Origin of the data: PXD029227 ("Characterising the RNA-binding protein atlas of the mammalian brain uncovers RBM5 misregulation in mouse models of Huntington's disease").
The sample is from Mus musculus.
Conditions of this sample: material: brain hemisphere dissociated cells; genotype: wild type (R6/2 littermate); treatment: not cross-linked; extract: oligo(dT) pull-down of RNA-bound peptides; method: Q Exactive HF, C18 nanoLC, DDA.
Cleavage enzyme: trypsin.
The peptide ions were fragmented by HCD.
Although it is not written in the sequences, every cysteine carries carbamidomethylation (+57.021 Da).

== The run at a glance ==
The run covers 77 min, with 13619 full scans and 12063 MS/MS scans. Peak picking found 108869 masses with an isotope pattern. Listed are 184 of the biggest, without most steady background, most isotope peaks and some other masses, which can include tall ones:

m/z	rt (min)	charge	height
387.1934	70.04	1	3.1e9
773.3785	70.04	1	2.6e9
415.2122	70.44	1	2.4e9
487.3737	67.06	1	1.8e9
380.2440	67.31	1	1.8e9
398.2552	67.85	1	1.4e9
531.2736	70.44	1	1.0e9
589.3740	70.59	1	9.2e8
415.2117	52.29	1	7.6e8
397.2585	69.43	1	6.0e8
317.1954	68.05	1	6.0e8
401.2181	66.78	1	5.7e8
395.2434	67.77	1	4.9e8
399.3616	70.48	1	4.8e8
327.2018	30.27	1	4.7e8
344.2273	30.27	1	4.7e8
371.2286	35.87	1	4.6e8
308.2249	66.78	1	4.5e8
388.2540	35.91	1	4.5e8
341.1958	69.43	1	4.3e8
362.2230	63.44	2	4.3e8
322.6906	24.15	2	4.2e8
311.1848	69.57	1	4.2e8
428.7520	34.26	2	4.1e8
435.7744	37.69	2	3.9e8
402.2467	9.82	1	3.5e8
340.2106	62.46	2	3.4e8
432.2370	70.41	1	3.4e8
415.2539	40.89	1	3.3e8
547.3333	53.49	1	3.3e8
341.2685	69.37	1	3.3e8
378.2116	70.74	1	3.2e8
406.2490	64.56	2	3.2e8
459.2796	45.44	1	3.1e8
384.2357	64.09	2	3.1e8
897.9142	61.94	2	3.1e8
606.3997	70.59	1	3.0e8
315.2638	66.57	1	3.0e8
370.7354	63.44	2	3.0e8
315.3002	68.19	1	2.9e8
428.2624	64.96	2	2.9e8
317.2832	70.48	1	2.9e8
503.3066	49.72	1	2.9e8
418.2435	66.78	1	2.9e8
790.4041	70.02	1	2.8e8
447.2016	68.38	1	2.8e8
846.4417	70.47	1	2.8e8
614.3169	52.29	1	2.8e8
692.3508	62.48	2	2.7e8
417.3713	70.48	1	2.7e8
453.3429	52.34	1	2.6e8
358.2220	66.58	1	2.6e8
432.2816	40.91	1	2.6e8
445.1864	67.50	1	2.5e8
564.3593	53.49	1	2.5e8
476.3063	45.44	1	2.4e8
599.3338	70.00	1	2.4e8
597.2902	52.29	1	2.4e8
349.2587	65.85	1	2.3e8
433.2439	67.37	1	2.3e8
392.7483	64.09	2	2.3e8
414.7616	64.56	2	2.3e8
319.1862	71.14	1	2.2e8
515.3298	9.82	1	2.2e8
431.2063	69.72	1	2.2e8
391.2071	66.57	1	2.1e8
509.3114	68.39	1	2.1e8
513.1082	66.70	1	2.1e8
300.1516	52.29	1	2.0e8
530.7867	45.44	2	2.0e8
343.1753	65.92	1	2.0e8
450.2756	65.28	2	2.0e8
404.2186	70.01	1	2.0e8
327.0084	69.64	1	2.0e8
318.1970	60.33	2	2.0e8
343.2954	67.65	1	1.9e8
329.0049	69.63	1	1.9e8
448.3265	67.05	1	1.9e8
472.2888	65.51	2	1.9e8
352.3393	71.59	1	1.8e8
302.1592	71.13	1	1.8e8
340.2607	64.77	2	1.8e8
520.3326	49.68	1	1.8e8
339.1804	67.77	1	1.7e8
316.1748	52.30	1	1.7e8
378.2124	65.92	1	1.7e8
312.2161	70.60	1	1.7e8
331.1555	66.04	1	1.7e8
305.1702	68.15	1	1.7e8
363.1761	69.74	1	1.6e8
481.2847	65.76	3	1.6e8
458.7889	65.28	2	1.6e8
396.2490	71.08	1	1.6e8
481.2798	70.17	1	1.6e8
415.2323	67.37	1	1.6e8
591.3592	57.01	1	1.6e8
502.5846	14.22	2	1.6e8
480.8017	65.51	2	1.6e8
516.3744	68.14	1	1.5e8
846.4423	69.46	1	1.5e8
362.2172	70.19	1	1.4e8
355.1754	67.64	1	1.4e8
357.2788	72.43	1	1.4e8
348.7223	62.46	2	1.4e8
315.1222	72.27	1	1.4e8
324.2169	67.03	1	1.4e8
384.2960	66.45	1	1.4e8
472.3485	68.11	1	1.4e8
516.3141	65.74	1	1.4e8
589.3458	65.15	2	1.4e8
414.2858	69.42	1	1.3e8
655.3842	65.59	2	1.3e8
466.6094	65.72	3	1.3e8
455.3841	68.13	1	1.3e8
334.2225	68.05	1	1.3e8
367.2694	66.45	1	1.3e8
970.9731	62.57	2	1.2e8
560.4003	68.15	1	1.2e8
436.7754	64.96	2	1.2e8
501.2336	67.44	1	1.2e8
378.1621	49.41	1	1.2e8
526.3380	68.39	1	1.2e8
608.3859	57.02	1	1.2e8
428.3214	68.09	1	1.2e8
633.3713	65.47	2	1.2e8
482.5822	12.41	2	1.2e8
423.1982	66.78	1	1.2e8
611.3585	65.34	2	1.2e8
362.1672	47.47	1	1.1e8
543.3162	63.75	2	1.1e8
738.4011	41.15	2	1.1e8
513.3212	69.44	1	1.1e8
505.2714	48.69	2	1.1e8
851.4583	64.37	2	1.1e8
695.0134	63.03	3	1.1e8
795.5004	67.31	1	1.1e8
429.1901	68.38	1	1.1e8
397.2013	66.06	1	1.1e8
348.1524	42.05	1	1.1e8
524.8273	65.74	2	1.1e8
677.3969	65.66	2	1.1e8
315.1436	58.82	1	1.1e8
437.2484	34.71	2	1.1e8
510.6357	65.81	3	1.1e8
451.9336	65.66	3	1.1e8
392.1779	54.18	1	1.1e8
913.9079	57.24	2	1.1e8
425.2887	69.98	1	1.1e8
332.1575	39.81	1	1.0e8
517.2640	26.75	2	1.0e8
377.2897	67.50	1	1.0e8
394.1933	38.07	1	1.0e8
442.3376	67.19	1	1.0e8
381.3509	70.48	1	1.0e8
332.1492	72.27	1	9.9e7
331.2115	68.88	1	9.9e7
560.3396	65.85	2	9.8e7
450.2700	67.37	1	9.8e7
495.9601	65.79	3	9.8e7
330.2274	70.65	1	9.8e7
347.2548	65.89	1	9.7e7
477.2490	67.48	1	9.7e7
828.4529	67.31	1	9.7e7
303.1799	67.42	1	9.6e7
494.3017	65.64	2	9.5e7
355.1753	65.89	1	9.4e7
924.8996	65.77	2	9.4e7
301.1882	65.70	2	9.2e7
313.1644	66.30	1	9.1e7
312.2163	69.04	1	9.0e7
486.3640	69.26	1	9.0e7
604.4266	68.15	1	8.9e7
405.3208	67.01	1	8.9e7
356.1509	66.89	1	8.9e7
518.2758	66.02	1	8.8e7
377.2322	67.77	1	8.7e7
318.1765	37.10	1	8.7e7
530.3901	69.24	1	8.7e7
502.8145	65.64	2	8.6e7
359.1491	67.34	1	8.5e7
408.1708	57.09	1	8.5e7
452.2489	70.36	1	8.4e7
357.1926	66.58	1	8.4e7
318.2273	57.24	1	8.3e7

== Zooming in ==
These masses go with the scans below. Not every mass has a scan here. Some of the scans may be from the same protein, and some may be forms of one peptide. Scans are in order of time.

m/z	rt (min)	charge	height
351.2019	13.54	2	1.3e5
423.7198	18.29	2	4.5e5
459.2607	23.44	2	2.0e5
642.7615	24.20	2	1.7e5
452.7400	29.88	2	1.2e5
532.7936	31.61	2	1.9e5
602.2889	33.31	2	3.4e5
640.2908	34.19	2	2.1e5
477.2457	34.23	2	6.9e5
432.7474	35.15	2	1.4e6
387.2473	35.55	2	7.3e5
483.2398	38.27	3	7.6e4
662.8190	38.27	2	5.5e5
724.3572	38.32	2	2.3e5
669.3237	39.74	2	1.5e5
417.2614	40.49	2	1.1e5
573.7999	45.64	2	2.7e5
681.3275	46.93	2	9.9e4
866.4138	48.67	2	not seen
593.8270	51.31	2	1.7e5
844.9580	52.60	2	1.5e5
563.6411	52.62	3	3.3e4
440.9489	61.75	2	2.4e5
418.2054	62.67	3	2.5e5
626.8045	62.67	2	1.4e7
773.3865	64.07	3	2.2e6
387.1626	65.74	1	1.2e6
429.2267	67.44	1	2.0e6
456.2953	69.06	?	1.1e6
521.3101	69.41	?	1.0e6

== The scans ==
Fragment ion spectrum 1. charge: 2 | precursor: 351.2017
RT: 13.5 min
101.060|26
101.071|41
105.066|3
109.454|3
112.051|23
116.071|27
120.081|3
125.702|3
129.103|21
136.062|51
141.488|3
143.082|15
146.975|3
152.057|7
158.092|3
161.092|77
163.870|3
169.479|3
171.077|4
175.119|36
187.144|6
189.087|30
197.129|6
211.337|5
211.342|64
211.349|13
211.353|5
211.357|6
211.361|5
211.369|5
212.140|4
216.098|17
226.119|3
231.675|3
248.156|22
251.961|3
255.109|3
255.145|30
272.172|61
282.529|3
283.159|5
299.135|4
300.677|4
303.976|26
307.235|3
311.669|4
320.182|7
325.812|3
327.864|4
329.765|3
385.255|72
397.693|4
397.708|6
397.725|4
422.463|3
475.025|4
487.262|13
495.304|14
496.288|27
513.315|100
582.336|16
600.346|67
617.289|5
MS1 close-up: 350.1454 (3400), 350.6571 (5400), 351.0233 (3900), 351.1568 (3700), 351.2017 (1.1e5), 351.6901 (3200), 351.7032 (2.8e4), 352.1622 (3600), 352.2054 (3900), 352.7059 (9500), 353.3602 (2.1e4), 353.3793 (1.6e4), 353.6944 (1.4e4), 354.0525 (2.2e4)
Labelled peaks:
ion	m/z
y1 +R	175.119
y2 +P	272.172
y3 +I	385.255
y5 +AG	513.315
y6 +S	600.346
y6++	300.677
b2 +TS	189.087
y1-NH3	158.092
y2-NH3	255.145
y5-NH3	496.288
y6-H2O	582.336
b2-H2O	171.077
b4-H2O	299.135
a2	161.092
SAG internal	216.098
Possible sequences:
1. TSAGIPR (confidence 0.40)
2. TSAIGPR (confidence 0.25)

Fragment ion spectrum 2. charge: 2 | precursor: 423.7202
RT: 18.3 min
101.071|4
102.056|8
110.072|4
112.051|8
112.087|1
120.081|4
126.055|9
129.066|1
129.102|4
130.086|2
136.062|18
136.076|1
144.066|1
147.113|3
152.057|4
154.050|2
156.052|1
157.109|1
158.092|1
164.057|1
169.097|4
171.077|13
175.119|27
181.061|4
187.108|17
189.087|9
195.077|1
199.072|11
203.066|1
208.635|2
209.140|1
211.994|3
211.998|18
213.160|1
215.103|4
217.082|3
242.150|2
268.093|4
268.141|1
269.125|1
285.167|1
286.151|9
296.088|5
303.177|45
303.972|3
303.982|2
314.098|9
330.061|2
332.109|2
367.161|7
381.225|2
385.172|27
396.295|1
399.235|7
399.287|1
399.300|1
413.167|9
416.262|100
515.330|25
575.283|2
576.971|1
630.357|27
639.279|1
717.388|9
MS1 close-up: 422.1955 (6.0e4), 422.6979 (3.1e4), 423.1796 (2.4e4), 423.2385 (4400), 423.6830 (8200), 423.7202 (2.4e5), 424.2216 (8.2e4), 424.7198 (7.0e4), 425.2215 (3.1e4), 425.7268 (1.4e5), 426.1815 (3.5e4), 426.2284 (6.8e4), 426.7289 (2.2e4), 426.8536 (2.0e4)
Labelled peaks:
ion	m/z
y1 +R	175.119
y2 +Q	303.177
y3 +L	416.262
y4 +V	515.330
y5 +D	630.357
y6 +S	717.388
b2 +ES	217.082
b3 +D	332.109
y1-H2O	157.109
y1-NH3	158.092
y2-H2O	285.167
y2-NH3	286.151
y3-NH3	399.235
b2-H2O	199.072
b3-H2O	314.098
b4-H2O	413.167
a1	102.056
a2	189.087
DV-CO internal	187.108
SD internal	203.066
VL internal	213.160
DV internal	215.103
LQ internal	242.150
Q immonium	101.071
R-NH3 immonium	112.087
Possible sequences:
1. ESDVLQR (confidence 0.99)
From: Peripheral plasma membrane protein CASK (Cask, O70589) (or a close relative)

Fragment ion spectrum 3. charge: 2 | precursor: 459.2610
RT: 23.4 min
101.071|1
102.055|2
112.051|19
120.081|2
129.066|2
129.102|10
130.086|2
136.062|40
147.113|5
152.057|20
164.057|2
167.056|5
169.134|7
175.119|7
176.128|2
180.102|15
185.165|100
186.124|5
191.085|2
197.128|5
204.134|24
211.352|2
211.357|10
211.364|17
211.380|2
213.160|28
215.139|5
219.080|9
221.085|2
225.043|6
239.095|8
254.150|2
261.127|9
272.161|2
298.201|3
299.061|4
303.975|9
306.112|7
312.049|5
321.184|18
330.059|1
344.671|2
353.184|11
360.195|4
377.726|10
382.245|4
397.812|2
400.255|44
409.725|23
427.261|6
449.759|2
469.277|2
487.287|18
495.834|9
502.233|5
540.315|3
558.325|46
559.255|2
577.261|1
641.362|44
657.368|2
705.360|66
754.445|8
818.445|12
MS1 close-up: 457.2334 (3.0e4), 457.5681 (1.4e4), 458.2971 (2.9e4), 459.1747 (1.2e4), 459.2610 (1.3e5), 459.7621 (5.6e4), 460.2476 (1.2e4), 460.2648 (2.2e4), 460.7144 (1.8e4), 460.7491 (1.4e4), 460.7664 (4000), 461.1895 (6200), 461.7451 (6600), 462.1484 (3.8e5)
Labelled peaks:
ion	m/z
y1 +K	147.113
y2 +G	204.134
y4 +PV	400.255
y5 +S	487.287
y6 +A	558.325
y7 +M(ox)	705.360
y7++	353.184
y8 +L	818.445
y8++	409.725
b2 +VL	213.160
b3 +M(ox)	360.195
y1-H2O	129.102
y1-NH3	130.086
y2-H2O	186.124
y4-H2O	382.245
y5-H2O	469.277
y6-H2O	540.315
y7-CH4SO	641.362
y7-CH4SO++	321.184
y7-NH3++	344.671
y8-CH4SO	754.445
y8-CH4SO++	377.726
a2	185.165
precursor-CH4SO++	427.261
PV-CO internal	169.134
M(ox)A-CO internal	191.085
PV internal	197.128
M(ox)A internal	219.080
PVG internal	254.150
LM(ox) internal	261.127
M(ox)AS internal	306.112
Possible sequences:
1. VLM(ox)ASPVGK (confidence 0.99)
From: Importin-4 (Ipo4, Q8VI75)

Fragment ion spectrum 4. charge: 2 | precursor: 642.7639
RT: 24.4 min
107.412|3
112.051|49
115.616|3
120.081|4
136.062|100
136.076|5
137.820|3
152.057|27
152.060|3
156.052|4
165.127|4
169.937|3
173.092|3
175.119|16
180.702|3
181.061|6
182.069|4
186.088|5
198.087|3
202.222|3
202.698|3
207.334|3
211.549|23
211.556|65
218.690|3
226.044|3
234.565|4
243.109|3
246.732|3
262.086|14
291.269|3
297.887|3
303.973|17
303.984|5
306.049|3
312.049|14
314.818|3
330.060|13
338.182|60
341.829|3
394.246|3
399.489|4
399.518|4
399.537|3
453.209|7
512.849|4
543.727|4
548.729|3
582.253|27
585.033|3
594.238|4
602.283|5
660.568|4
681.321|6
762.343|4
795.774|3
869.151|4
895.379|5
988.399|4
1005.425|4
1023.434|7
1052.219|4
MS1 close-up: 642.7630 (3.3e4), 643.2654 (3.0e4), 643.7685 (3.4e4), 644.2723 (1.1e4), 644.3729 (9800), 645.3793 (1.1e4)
Labelled peaks: none made
Possible sequences: not identified

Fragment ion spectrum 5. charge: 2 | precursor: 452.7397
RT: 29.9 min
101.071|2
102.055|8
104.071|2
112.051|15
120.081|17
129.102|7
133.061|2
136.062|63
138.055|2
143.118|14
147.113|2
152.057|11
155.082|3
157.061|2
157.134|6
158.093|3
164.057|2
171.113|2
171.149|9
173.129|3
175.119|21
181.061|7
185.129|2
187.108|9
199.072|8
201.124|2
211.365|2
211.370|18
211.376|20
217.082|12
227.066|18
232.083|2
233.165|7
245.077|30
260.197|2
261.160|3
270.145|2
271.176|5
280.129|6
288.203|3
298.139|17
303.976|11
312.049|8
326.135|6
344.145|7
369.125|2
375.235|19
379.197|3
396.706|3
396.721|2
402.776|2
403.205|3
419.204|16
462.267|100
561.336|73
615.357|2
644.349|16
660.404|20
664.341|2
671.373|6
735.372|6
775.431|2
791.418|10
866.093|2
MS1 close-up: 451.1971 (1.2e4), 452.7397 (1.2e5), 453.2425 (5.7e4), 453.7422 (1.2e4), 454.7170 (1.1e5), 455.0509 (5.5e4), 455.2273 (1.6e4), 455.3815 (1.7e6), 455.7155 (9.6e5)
Labelled peaks:
ion	m/z
y1 +R	175.119
y2 +I	288.203
y3 +S	375.235
y4 +S	462.267
y5 +V	561.336
y6 +V	660.404
y7 +D	775.431
b2 +ED	245.077
b3 +V	344.145
y1-NH3	158.093
y2-NH3	271.176
b2-H2O	227.066
b3-H2O	326.135
a1	102.055
a2	217.082
SI-CO internal	173.129
VS internal	187.108
SI internal	201.124
Possible sequences:
1. EDVVSSIR (confidence 0.99)
From: Mitochondrial import receptor subunit TOM5 homolog (Tomm5, B1AXP6)

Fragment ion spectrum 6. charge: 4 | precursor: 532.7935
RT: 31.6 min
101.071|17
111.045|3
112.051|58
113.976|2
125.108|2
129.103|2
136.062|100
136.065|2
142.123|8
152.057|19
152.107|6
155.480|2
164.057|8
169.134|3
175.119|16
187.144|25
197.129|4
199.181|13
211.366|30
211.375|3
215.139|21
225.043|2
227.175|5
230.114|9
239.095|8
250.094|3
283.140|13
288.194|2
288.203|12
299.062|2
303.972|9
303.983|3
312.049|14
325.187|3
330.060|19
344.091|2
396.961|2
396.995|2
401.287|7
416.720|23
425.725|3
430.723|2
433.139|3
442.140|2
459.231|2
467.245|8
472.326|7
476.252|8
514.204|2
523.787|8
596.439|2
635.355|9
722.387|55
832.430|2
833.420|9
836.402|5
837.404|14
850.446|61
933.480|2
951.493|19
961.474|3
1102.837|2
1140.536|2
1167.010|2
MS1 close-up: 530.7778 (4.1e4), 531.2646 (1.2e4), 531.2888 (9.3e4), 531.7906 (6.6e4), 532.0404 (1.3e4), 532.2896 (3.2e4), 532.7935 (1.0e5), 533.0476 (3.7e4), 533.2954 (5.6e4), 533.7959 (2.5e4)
Labelled peaks: none made
Possible sequences: not identified

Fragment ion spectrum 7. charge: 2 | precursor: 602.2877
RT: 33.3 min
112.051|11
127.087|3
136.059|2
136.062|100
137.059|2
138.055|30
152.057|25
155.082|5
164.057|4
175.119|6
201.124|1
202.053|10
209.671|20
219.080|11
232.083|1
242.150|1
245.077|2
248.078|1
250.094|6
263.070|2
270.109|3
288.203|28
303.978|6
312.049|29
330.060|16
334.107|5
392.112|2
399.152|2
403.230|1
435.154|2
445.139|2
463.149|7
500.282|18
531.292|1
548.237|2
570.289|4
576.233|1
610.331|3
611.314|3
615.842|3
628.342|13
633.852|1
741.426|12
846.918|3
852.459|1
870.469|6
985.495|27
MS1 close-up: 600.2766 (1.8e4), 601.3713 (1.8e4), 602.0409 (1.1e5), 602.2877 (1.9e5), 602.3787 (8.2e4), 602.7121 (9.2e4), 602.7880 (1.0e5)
Labelled peaks:
ion	m/z
y1 +R	175.119
y2 +L	288.203
y3 +D	403.230
y4 +P	500.282
y5 +Q	628.342
y6 +I	741.426
y7 +E	870.469
y8 +D	985.495
b2 +AM(ox)	219.080
b3 +D	334.107
b4 +E	463.149
b5 +I	576.233
y5-H2O	610.331
y5-NH3	611.314
y7-H2O	852.459
b2-CH4SO	155.082
b3-CH4SO	270.109
b4-CH4SO	399.152
b4-H2O	445.139
a4	435.154
a5	548.237
precursor-CH4SO++	570.289
M(ox)DE internal	392.112
Possible sequences:
1. AM(ox)DEIQPDLR (confidence 0.99)
From: Vacuolar protein sorting-associated protein 28 homolog (Vps28, Q9D1C8)

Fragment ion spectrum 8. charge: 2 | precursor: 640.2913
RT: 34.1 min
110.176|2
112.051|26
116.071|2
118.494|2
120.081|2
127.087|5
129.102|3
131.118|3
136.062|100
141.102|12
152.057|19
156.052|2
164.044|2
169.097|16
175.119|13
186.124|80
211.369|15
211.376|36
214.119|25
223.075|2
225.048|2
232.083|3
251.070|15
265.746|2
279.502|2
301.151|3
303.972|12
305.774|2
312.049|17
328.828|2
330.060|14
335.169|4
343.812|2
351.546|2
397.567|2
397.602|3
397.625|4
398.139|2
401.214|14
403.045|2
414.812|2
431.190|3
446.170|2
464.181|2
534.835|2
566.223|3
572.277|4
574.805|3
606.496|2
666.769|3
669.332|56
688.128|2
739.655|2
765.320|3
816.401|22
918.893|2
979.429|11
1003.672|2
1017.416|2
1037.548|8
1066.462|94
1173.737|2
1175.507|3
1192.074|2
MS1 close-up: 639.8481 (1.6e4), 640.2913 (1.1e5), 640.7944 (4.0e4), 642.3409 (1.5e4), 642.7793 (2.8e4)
Labelled peaks:
ion	m/z
y1 +R	175.119
y3 +PE	401.214
y5 +GN	572.277
y6 +P	669.332
y6++	335.169
y7 +F	816.401
y8 +M(diox)	979.429
y9 +S	1066.462
b2 +NV	214.119
b3 +S	301.151
b4 +M(diox)	464.181
b7 +FPG	765.320
b4-H2O	446.170
a2	186.124
SM(diox)-CO internal	223.075
SM(diox) internal	251.070
SM(diox)F internal	398.139
F immonium	120.081
Possible sequences:
1. NVSM(diox)FPGNPER (confidence 0.90)
From: Solute carrier family 12 member 5 (Slc12a5, Q91V14)

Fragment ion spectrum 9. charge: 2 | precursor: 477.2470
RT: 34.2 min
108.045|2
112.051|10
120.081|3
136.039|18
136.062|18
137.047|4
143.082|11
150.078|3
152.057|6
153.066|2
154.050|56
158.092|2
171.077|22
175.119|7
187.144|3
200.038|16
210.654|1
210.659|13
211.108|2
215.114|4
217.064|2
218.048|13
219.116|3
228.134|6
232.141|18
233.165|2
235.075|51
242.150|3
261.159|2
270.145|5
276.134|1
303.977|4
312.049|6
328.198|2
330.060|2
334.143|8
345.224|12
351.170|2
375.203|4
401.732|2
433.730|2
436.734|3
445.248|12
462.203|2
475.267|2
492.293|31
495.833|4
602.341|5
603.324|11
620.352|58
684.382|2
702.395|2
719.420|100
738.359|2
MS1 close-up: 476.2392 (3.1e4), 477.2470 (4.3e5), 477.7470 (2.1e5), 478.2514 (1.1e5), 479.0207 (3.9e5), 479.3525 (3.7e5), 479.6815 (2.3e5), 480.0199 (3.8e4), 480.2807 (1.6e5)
Labelled peaks:
ion	m/z
y1 +R	175.119
y2 +G	232.141
y3 +I	345.224
y4 +F	492.293
y5 +Q	620.352
y6 +V	719.420
y7++ +M(ox)	433.730
b2 +SM(ox)	235.075
b3 +V	334.143
b4 +Q	462.203
y1-NH3	158.092
y2-NH3	215.114
y3-NH3	328.198
y4-NH3	475.267
y5-NH3	603.324
y6-NH3	702.395
y7-CH4SO++	401.732
b2-CH4SO	171.077
b2-H2O	217.064
b3-CH4SO	270.145
precursor-CH4SO++	445.248
VQ internal	228.134
FI-CO internal	233.165
FI internal	261.159
QF internal	276.134
VQF internal	375.203
F immonium	120.081
Possible sequences:
1. SM(ox)VQFIGR (confidence 0.99)
From: Mitochondrial carrier homolog 2 (Mtch2, Q791V5)

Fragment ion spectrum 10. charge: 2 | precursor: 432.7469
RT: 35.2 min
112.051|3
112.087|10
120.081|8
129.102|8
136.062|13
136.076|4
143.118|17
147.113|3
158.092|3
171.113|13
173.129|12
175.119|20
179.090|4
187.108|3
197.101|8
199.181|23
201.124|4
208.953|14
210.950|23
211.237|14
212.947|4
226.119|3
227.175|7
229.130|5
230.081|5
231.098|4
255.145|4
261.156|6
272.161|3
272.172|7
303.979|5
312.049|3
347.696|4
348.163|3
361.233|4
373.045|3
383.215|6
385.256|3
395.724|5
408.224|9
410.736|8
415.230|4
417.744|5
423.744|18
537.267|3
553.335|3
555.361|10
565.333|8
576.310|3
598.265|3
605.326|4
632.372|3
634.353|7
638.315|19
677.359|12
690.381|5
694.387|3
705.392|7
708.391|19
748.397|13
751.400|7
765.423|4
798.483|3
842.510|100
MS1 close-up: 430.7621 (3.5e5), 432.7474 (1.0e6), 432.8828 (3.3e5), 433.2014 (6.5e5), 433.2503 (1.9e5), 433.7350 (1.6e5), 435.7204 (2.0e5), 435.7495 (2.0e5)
Labelled peaks:
ion	m/z
y1 +K	147.113
y6	638.315
y7 +I	751.400
b2 +II	227.175
y1-H2O	129.102
a2	199.181
precursor-H2O++	423.744
Y immonium	136.076
Possible sequences:
1. IIGGVDYK (confidence 0.35)
2. ILSEKM(ox)K (confidence 0.25)

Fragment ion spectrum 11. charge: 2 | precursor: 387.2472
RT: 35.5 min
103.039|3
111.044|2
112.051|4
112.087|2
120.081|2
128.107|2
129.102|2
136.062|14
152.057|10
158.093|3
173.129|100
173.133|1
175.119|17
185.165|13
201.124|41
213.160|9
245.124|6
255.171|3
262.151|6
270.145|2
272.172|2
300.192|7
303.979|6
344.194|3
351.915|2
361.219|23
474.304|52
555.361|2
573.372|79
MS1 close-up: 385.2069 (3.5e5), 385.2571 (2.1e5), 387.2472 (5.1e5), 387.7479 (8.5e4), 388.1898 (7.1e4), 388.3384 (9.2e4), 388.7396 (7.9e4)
Labelled peaks:
ion	m/z
y1 +R	175.119
y2 +S	262.151
y3 +V	361.219
y4 +L	474.304
y5 +V	573.372
b2 +SL	201.124
b3 +V	300.192
y1-NH3	158.093
y2-NH3	245.124
y3-NH3	344.194
y5-H2O	555.361
a2	173.129
LV-CO internal	185.165
LV internal	213.160
R-NH3 immonium	112.087
Possible sequences:
1. SLVLVSR (confidence 0.99)
From: Myotubularin-related protein 13 (Sbf2, E9PXF8) (or a close relative)

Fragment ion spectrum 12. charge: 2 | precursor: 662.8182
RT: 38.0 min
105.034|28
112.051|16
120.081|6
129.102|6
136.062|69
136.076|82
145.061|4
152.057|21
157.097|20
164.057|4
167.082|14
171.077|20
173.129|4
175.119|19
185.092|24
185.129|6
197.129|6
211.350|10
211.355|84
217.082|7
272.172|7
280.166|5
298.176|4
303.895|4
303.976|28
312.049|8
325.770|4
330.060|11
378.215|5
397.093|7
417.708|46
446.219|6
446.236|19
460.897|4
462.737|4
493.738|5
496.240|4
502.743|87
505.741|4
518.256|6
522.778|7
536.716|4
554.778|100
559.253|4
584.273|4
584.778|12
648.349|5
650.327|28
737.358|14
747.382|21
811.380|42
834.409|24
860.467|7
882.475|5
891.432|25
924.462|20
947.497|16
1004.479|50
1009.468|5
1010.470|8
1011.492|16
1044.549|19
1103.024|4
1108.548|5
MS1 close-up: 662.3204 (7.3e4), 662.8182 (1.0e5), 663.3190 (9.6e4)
Labelled peaks:
ion	m/z
y1 +R	175.119
y6	648.349
y7 +M(diox)	811.380
y8 +I	924.462
y8++	462.737
y9 +S	1011.492
y10 +P	1108.548
y10++	554.778
b2 +TD	217.082
y7-CH4SO	747.382
y8-CH4SO	860.467
y9-CH4SO	947.497
y10-CH4SO	1044.549
y10-CH4SO++	522.778
b5-H2O	496.240
Possible sequences:
1. TDPSIM(diox)GGM(ox)IVR (confidence 0.90)
From: ATP synthase peripheral stalk subunit OSCP, mitochondrial (Atp5po, Q9DB20)

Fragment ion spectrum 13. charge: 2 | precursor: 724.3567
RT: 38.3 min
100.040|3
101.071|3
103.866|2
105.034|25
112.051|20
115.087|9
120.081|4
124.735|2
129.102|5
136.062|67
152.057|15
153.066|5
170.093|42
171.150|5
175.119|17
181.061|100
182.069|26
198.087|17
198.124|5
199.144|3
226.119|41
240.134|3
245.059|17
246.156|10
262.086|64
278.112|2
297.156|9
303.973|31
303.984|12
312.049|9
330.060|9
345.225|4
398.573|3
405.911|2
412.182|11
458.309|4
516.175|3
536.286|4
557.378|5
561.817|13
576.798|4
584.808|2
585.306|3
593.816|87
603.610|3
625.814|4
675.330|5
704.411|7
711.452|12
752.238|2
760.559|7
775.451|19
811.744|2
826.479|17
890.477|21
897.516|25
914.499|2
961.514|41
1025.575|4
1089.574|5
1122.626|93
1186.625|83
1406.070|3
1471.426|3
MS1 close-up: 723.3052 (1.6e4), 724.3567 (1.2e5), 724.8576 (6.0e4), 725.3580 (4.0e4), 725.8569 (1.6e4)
Labelled peaks:
ion	m/z
y1 +R	175.119
y2 +A	246.156
y3 +V	345.225
y4 +L	458.309
y5 +V	557.378
y6 +M(ox)	704.411
y7 +A	775.451
y8 +D	890.477
y9 +A	961.514
y10 +Q	1089.574
y11 +P	1186.625
y11++	593.816
b2 +NM(ox)	262.086
y7-CH4SO	711.452
y8-CH4SO	826.479
y9-CH4SO	897.516
y10-CH4SO	1025.575
y10-H2O++	536.286
y11-CH4SO	1122.626
y11-CH4SO++	561.817
y11-H2O++	584.808
y11-NH3++	585.306
b2-CH4SO	198.087
b2-NH3	245.059
PQA internal	297.156
PQAD internal	412.182
Q immonium	101.071
Possible sequences:
1. NM(ox)PQADAM(ox)VLVAR (confidence 0.99)
From: Nuclear receptor coactivator 5 (Ncoa5, Q91W39)

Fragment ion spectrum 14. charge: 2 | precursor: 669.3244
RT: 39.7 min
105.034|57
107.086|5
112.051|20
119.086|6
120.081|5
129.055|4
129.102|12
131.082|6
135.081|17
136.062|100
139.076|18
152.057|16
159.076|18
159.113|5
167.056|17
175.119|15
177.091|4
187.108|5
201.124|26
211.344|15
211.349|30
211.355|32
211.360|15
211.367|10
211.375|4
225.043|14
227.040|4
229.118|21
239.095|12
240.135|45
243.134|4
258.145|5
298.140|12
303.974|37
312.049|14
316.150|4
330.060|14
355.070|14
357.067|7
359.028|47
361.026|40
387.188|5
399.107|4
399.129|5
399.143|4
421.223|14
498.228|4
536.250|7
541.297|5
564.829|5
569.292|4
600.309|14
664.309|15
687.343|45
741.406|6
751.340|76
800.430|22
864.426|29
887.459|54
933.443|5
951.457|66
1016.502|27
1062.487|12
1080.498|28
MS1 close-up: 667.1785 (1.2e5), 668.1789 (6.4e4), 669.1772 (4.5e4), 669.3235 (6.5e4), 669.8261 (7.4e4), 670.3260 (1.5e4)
Labelled peaks:
ion	m/z
y1 +R	175.119
y3 +VM(ox)	421.223
y4 +D	536.250
y5 +Q	664.309
y6 +S	751.340
y7 +L	864.426
y8 +S	951.457
y9 +E	1080.498
b2 +AS	159.076
b3 +V	258.145
b4 +E	387.188
y5-CH4SO	600.309
y6-CH4SO	687.343
y7-CH4SO	800.430
y8-CH4SO	887.459
y8-H2O	933.443
y9-CH4SO	1016.502
y9-H2O	1062.487
b3-H2O	240.135
b6-H2O	569.292
a2	131.082
SVE-H2O internal	298.140
SVE internal	316.150
Possible sequences:
1. ASVESLSQDVM(ox)R (confidence 0.99)
From: Vacuolar protein sorting-associated protein 52 homolog (Vps52, Q8C754)

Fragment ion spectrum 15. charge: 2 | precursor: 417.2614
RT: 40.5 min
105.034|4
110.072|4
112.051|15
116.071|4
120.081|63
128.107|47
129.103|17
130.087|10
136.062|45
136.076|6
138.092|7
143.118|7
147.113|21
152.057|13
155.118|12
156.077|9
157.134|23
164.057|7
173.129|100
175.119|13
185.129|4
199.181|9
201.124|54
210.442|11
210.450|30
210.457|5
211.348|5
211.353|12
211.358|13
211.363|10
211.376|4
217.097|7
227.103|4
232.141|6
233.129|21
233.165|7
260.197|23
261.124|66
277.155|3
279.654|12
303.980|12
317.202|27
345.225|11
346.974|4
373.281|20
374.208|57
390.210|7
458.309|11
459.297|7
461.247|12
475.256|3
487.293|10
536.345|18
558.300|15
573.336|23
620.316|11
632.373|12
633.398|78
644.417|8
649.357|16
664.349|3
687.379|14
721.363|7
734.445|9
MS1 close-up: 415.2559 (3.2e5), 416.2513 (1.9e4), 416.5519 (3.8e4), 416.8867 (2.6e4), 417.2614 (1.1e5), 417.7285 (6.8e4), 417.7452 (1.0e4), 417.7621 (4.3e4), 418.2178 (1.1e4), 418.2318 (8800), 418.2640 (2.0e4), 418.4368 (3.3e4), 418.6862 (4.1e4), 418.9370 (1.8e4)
Labelled peaks:
ion	m/z
y1 +K	147.113
y2 +L	260.197
y3 +I	373.281
y4 +Y	536.345
y5 +P	633.398
y5++	317.202
y6 +T	734.445
b2 +VT	201.124
y1-H2O	129.103
y1-NH3	130.087
a2	173.129
PYI internal	374.208
TPYI internal	475.256
PYIL internal	487.293
Y immonium	136.076
Possible sequences:
1. VTPYILK (confidence 0.99)
From: Mitochondrial import receptor subunit TOM5 homolog (Tomm5, B1AXP6)
Probably mixed in: FNDILGR, 2+, precursor 417.73. Ions: y1 175.119, y2 232.141, y3 345.225, y4 458.309, y5 573.336, y6 687.379

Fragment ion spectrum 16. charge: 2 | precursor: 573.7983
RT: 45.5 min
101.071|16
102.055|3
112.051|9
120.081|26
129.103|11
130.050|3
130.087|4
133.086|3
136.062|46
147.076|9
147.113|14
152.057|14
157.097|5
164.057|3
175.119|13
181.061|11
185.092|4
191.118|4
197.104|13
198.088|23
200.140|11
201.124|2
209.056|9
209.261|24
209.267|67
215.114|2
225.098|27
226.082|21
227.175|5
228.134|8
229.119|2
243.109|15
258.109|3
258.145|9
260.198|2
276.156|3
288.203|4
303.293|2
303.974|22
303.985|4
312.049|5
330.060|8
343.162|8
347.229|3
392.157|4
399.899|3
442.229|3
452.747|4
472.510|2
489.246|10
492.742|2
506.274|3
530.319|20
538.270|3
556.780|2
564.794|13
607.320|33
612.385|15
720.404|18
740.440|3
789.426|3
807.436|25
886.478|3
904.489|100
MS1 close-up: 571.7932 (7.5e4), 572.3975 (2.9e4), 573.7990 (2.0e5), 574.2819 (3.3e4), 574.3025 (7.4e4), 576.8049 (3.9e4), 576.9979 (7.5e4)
Labelled peaks:
ion	m/z
y1 +R	175.119
y2 +I	288.203
y3 +W(diox)	506.274
y4 +T	607.320
y5 +I	720.404
y6 +S	807.436
y7 +P	904.489
y7++	452.747
b2 +QN	243.109
y3-NH3	489.246
y6-H2O	789.426
y7-H2O	886.478
b2-H2O	225.098
b2-NH3	226.082
a1	101.071
a2	215.114
precursor-H2O++	564.794
PS-CO internal	157.097
PS internal	185.092
SI internal	201.124
Possible sequences:
1. QNPSITW(diox)IR (confidence 0.90)
From: Neuroplastin (Nptn, P97300)

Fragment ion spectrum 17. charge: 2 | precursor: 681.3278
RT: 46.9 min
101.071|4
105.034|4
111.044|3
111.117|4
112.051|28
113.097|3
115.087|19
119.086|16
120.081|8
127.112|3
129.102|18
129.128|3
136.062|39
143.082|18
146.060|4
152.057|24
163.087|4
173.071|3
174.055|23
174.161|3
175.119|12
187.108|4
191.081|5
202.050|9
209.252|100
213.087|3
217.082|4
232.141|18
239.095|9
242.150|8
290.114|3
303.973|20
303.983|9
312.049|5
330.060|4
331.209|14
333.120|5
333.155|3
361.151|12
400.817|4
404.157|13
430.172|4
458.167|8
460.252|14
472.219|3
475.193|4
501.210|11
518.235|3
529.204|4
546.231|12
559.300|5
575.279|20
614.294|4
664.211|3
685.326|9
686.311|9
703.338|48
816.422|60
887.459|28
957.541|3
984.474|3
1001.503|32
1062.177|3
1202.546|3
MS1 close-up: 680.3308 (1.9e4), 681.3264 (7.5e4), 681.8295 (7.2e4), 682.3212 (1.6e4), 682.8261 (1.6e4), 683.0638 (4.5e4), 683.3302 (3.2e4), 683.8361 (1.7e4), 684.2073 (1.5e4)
Labelled peaks:
ion	m/z
y1 +R	175.119
y2 +G	232.141
y3 +V	331.209
y4 +E	460.252
y5 +D	575.279
y6 +Q	703.338
y7 +L	816.422
y8 +A	887.459
y9 +N	1001.503
b2 +AA	143.082
b3 +W(diox)	361.151
b4 +N	475.193
b5 +A	546.231
y6-H2O	685.326
y6-NH3	686.311
y9-NH3	984.474
y10-NH3	1202.546
b4-NH3	458.167
b5-NH3	529.204
a2	115.087
a3	333.155
a5	518.235
LQ internal	242.150
AW(diox) internal	290.114
W(diox)N internal	333.120
AW(diox)N internal	404.157
Q immonium	101.071
Possible sequences:
1. AAW(diox)NALQDEVGR (confidence 0.90)
From: Optic atrophy 3 protein homolog (Opa3, Q505D7)

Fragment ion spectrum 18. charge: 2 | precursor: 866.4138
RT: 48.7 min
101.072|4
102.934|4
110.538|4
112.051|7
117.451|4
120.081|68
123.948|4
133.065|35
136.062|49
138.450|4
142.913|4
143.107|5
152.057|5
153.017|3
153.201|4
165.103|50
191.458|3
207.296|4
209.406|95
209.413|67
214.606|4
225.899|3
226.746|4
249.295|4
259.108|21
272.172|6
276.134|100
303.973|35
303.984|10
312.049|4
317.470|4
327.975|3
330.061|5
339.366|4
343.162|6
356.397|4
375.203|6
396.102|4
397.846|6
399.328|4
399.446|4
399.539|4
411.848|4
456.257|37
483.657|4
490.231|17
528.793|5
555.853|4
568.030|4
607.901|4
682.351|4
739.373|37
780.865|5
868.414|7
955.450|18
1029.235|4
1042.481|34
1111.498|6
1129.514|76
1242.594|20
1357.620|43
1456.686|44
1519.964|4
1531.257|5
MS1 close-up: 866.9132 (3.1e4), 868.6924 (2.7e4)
Labelled peaks:
ion	m/z
y2 +PR	272.172
y4 +PS	456.257
y6 +PE	682.351
y7 +G	739.373
y8 +E	868.414
y9 +S	955.450
y10 +S	1042.481
y11 +S	1129.514
y12 +I	1242.594
y13 +D	1357.620
y14 +V	1456.686
b2 +FQ	276.134
b3 +V	375.203
b4 +D	490.231
y11-H2O	1111.498
b2-NH3	259.108
QVD internal	343.162
Q immonium	101.072
F immonium	120.081
Possible sequences:
1. FQVDISSSEGPEPSPR (confidence 0.99)
From: Serine/threonine-protein kinase BRSK1 (Brsk1, Q5RJI5)

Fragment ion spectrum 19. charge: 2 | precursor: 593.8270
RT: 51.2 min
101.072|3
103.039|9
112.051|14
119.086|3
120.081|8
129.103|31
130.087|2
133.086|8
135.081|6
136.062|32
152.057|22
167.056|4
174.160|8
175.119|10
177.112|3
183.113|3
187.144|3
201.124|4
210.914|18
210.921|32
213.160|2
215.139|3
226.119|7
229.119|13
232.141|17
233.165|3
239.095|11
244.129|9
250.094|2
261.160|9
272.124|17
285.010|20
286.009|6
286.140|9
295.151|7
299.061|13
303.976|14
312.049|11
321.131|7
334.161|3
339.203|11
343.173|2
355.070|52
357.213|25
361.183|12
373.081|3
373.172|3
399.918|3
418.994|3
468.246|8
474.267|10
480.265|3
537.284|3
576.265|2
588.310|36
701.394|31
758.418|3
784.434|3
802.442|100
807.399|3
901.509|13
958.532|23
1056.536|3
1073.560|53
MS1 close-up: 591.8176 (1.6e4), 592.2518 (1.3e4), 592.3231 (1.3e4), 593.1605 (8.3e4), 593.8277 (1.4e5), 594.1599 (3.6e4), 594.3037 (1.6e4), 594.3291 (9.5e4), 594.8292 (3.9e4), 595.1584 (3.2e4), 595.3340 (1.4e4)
Labelled peaks:
ion	m/z
y1 +R	175.119
y2 +G	232.141
y3 +E	361.183
y4 +L	474.267
y5 +N	588.310
y6 +L	701.394
y7 +T	802.442
y8 +V	901.509
y9 +G	958.532
y10 +N(deam)	1073.560
y10++	537.284
b2 +LN(deam)	229.119
b3 +G	286.140
y3-H2O	343.173
y7-H2O	784.434
y10-NH3	1056.536
b5-H2O	468.246
a2	201.124
TL-CO internal	187.144
TL internal	215.139
N(deam)GV internal	272.124
N(deam)GVT internal	373.172
Possible sequences:
1. LN(deam)GVTLNLEGR (confidence 0.99)
From: Contactin-associated protein 1 (Cntnap1, O54991)

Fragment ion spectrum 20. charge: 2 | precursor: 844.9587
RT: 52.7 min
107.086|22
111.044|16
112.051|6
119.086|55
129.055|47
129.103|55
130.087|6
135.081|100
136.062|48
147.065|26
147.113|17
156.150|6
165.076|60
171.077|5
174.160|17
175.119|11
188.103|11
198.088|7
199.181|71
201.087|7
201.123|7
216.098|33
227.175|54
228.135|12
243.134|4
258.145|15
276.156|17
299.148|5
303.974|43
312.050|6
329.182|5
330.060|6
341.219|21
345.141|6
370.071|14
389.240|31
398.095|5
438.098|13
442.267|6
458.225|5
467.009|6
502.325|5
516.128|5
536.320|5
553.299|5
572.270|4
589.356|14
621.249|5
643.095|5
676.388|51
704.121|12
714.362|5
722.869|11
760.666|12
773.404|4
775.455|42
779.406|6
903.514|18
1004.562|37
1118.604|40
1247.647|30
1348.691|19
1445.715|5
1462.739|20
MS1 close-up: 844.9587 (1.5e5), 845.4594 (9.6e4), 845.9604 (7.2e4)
Labelled peaks:
ion	m/z
y1 +K	147.113
y2 +E	276.156
y3 +I	389.240
y4 +I	502.325
y5 +S	589.356
y6 +S	676.388
y7 +V	775.455
y8 +Q	903.514
y9 +T	1004.562
y10 +N	1118.604
y11 +E	1247.647
y12 +T	1348.691
y13 +N	1462.739
b2 +IL	227.175
b3 +N	341.219
b4 +T	442.267
y1-H2O	129.103
y1-NH3	130.087
y2-H2O	258.145
y13-NH3	1445.715
y13-H2O++	722.869
y14-H2O++	779.406
b5-H2O	553.299
a2	199.181
NT-CO internal	188.103
NT-H2O internal	198.088
SI internal	201.123
NT internal	216.098
LN internal	228.135
IE internal	243.134
LNT internal	329.182
NTE internal	345.141
LNTE internal	458.225
Possible sequences:
1. ILNTENTQVSSIIEK (confidence 0.99)
From: Glutamate receptor ionotropic, kainate 2 (Grik2, P39087)

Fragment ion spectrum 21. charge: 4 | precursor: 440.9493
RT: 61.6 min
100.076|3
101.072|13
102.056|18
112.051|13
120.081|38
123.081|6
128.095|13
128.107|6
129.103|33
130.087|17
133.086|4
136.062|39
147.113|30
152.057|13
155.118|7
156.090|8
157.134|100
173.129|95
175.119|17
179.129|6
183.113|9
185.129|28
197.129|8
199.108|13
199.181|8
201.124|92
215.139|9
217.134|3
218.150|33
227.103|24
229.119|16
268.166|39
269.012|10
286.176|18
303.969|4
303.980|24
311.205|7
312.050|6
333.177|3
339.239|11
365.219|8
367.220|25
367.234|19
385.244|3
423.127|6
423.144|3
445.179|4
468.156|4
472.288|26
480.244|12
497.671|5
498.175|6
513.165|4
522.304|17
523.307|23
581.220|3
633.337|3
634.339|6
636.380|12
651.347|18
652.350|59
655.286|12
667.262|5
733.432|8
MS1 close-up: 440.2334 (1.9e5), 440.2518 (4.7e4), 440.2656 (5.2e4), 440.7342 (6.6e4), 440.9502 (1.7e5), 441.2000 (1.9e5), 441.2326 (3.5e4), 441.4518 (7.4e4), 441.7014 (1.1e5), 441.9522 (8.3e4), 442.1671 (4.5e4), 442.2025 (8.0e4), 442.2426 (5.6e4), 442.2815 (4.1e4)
Labelled peaks: none made
Possible sequences: no confident match

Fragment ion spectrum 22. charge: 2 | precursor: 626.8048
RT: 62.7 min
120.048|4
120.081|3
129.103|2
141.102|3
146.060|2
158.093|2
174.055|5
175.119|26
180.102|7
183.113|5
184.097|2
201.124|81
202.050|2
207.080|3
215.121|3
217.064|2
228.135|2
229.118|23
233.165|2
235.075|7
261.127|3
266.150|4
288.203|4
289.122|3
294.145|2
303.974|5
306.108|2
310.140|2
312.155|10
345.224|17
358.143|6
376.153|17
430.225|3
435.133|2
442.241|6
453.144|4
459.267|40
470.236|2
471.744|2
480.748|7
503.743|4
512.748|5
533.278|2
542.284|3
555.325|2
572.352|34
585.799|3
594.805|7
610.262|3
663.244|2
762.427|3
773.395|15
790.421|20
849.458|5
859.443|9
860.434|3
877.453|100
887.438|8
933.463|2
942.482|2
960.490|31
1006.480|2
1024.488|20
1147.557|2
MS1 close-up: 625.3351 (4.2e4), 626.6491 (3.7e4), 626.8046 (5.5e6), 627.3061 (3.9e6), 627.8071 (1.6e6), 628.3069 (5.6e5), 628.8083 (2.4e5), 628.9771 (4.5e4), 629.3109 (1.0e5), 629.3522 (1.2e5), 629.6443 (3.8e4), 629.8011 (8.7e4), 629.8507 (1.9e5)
Labelled peaks:
ion	m/z
y1 +R	175.119
y2 +I	288.203
y3 +G	345.224
y4 +N	459.267
y5 +I	572.352
y6 +W(diox)	790.421
y7 +S	877.453
y8 +M(ox)	1024.488
y8++	512.748
b2 +DL	229.118
b3 +M(ox)	376.153
y1-NH3	158.093
y4-NH3	442.241
y5-NH3	555.325
y6-NH3	773.395
y7-H2O	859.443
y7-NH3	860.434
y7-H2O++	430.225
y8-CH4SO	960.490
y8-H2O	1006.480
y8-CH4SO++	480.748
y8-H2O++	503.743
b3-CH4SO	312.155
b3-H2O	358.143
b5-H2O	663.244
a2	201.124
precursor-CH4SO++	594.805
M(ox)S-CO internal	207.080
M(ox)S-H2O internal	217.064
IN internal	228.135
M(ox)S internal	235.075
LM(ox) internal	261.127
SW(diox) internal	306.108
M(ox)SW(diox)-H2O internal	435.133
M(ox)SW(diox) internal	453.144
Possible sequences:
1. DLM(ox)SW(diox)INGIR (confidence 0.90)
From: Spectrin alpha chain, non-erythrocytic 1 (Sptan1, P16546)

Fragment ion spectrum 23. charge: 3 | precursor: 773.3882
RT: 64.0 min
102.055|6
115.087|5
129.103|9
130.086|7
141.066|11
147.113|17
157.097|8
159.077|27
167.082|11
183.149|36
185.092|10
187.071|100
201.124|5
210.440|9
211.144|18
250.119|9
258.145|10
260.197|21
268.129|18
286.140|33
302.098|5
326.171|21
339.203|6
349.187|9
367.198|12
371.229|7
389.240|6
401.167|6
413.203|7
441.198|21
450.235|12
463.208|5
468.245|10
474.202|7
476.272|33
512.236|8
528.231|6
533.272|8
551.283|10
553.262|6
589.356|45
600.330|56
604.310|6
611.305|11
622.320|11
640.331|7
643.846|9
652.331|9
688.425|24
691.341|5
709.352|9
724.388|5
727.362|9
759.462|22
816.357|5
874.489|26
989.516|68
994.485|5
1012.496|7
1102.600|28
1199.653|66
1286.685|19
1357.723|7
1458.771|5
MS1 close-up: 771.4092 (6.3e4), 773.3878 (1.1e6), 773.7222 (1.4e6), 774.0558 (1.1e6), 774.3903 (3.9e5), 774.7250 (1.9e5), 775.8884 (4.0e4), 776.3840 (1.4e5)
Labelled peaks:
ion	m/z
y1 +K	147.113
y2 +L	260.197
y3 +E	389.240
y4 +S	476.272
y5 +L	589.356
y6 +V	688.425
y7 +A	759.462
y8 +D	874.489
y9 +D	989.516
y10 +L	1102.600
y11 +P	1199.653
y11++	600.330
y12 +S	1286.685
y12++	643.846
y13 +A	1357.723
y14 +T	1458.771
b2 +GE	187.071
b3 +V	286.140
y1-H2O	129.103
y1-NH3	130.086
y3-H2O	371.229
b3-H2O	268.129
a2	159.077
a3	258.145
SP-CO internal	157.097
SP-H2O internal	167.082
PL-CO internal	183.149
SP internal	185.092
TV internal	201.124
PL internal	211.144
DDA internal	302.098
PLD internal	326.171
DDAV internal	401.167
SPLD internal	413.203
PLDD internal	441.198
VP(ox)CT internal	474.202
PLDDA internal	512.236
PLDDAV internal	611.305
E immonium	102.055
Possible sequences:
1. GEVP(ox)CTVTTASPLDDAVLSELK (confidence 0.70)
From: ATP synthase peripheral stalk subunit OSCP, mitochondrial (Atp5po, Q9DB20), if the peptide is right

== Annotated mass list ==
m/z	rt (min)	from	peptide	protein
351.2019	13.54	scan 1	TSAGIPR (only a guess)	-
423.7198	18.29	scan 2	ESDVLQR	Cask (or a close relative)
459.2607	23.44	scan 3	VLM(ox)ASPVGK	Ipo4
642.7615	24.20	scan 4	unknown	-
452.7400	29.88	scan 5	EDVVSSIR	Tomm5
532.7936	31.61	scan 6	unknown	-
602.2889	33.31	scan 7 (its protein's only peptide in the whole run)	AM(ox)DEIQPDLR	Vps28 (rests on one peptide)
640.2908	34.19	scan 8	NVSM(diox)FPGNPER	Slc12a5
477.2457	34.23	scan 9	SM(ox)VQFIGR	Mtch2
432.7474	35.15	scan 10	IIGGVDYK (only a guess)	-
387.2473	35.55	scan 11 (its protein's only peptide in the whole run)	SLVLVSR	Sbf2 (or a close relative) (rests on one peptide)
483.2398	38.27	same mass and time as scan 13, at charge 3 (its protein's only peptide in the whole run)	NM(ox)PQADAM(ox)VLVAR	Ncoa5 (rests on one peptide)
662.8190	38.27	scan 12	TDPSIM(diox)GGM(ox)IVR	Atp5po
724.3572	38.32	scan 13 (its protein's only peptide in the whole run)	NM(ox)PQADAM(ox)VLVAR	Ncoa5 (rests on one peptide)
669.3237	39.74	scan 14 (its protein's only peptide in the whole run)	ASVESLSQDVM(ox)R	Vps52 (rests on one peptide)
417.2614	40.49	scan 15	VTPYILK	Tomm5
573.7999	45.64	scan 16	QNPSITW(diox)IR	Nptn
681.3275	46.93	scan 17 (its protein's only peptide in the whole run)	AAW(diox)NALQDEVGR	Opa3 (rests on one peptide)
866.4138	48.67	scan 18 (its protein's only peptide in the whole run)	FQVDISSSEGPEPSPR	Brsk1 (rests on one peptide)
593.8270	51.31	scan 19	LN(deam)GVTLNLEGR	Cntnap1
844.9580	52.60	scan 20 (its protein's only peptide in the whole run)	ILNTENTQVSSIIEK	Grik2 (rests on one peptide)
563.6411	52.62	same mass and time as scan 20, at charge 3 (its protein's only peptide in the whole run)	ILNTENTQVSSIIEK	Grik2 (rests on one peptide)
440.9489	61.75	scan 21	unknown	-
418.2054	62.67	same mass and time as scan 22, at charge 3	DLM(ox)SW(diox)INGIR	Sptan1
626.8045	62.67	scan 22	DLM(ox)SW(diox)INGIR	Sptan1
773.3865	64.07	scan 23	GEVP(ox)CTVTTASPLDDAVLSELK (uncertain)	Atp5po, if the peptide is right
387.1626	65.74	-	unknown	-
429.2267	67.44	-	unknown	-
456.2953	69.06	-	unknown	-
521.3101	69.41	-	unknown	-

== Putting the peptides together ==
- Scans 5 and 15: 2 peptides of Mitochondrial import receptor subunit TOM5 homolog (Tomm5, B1AXP6). These scans cover residues 22-29 and 40-46 of its 51 residues.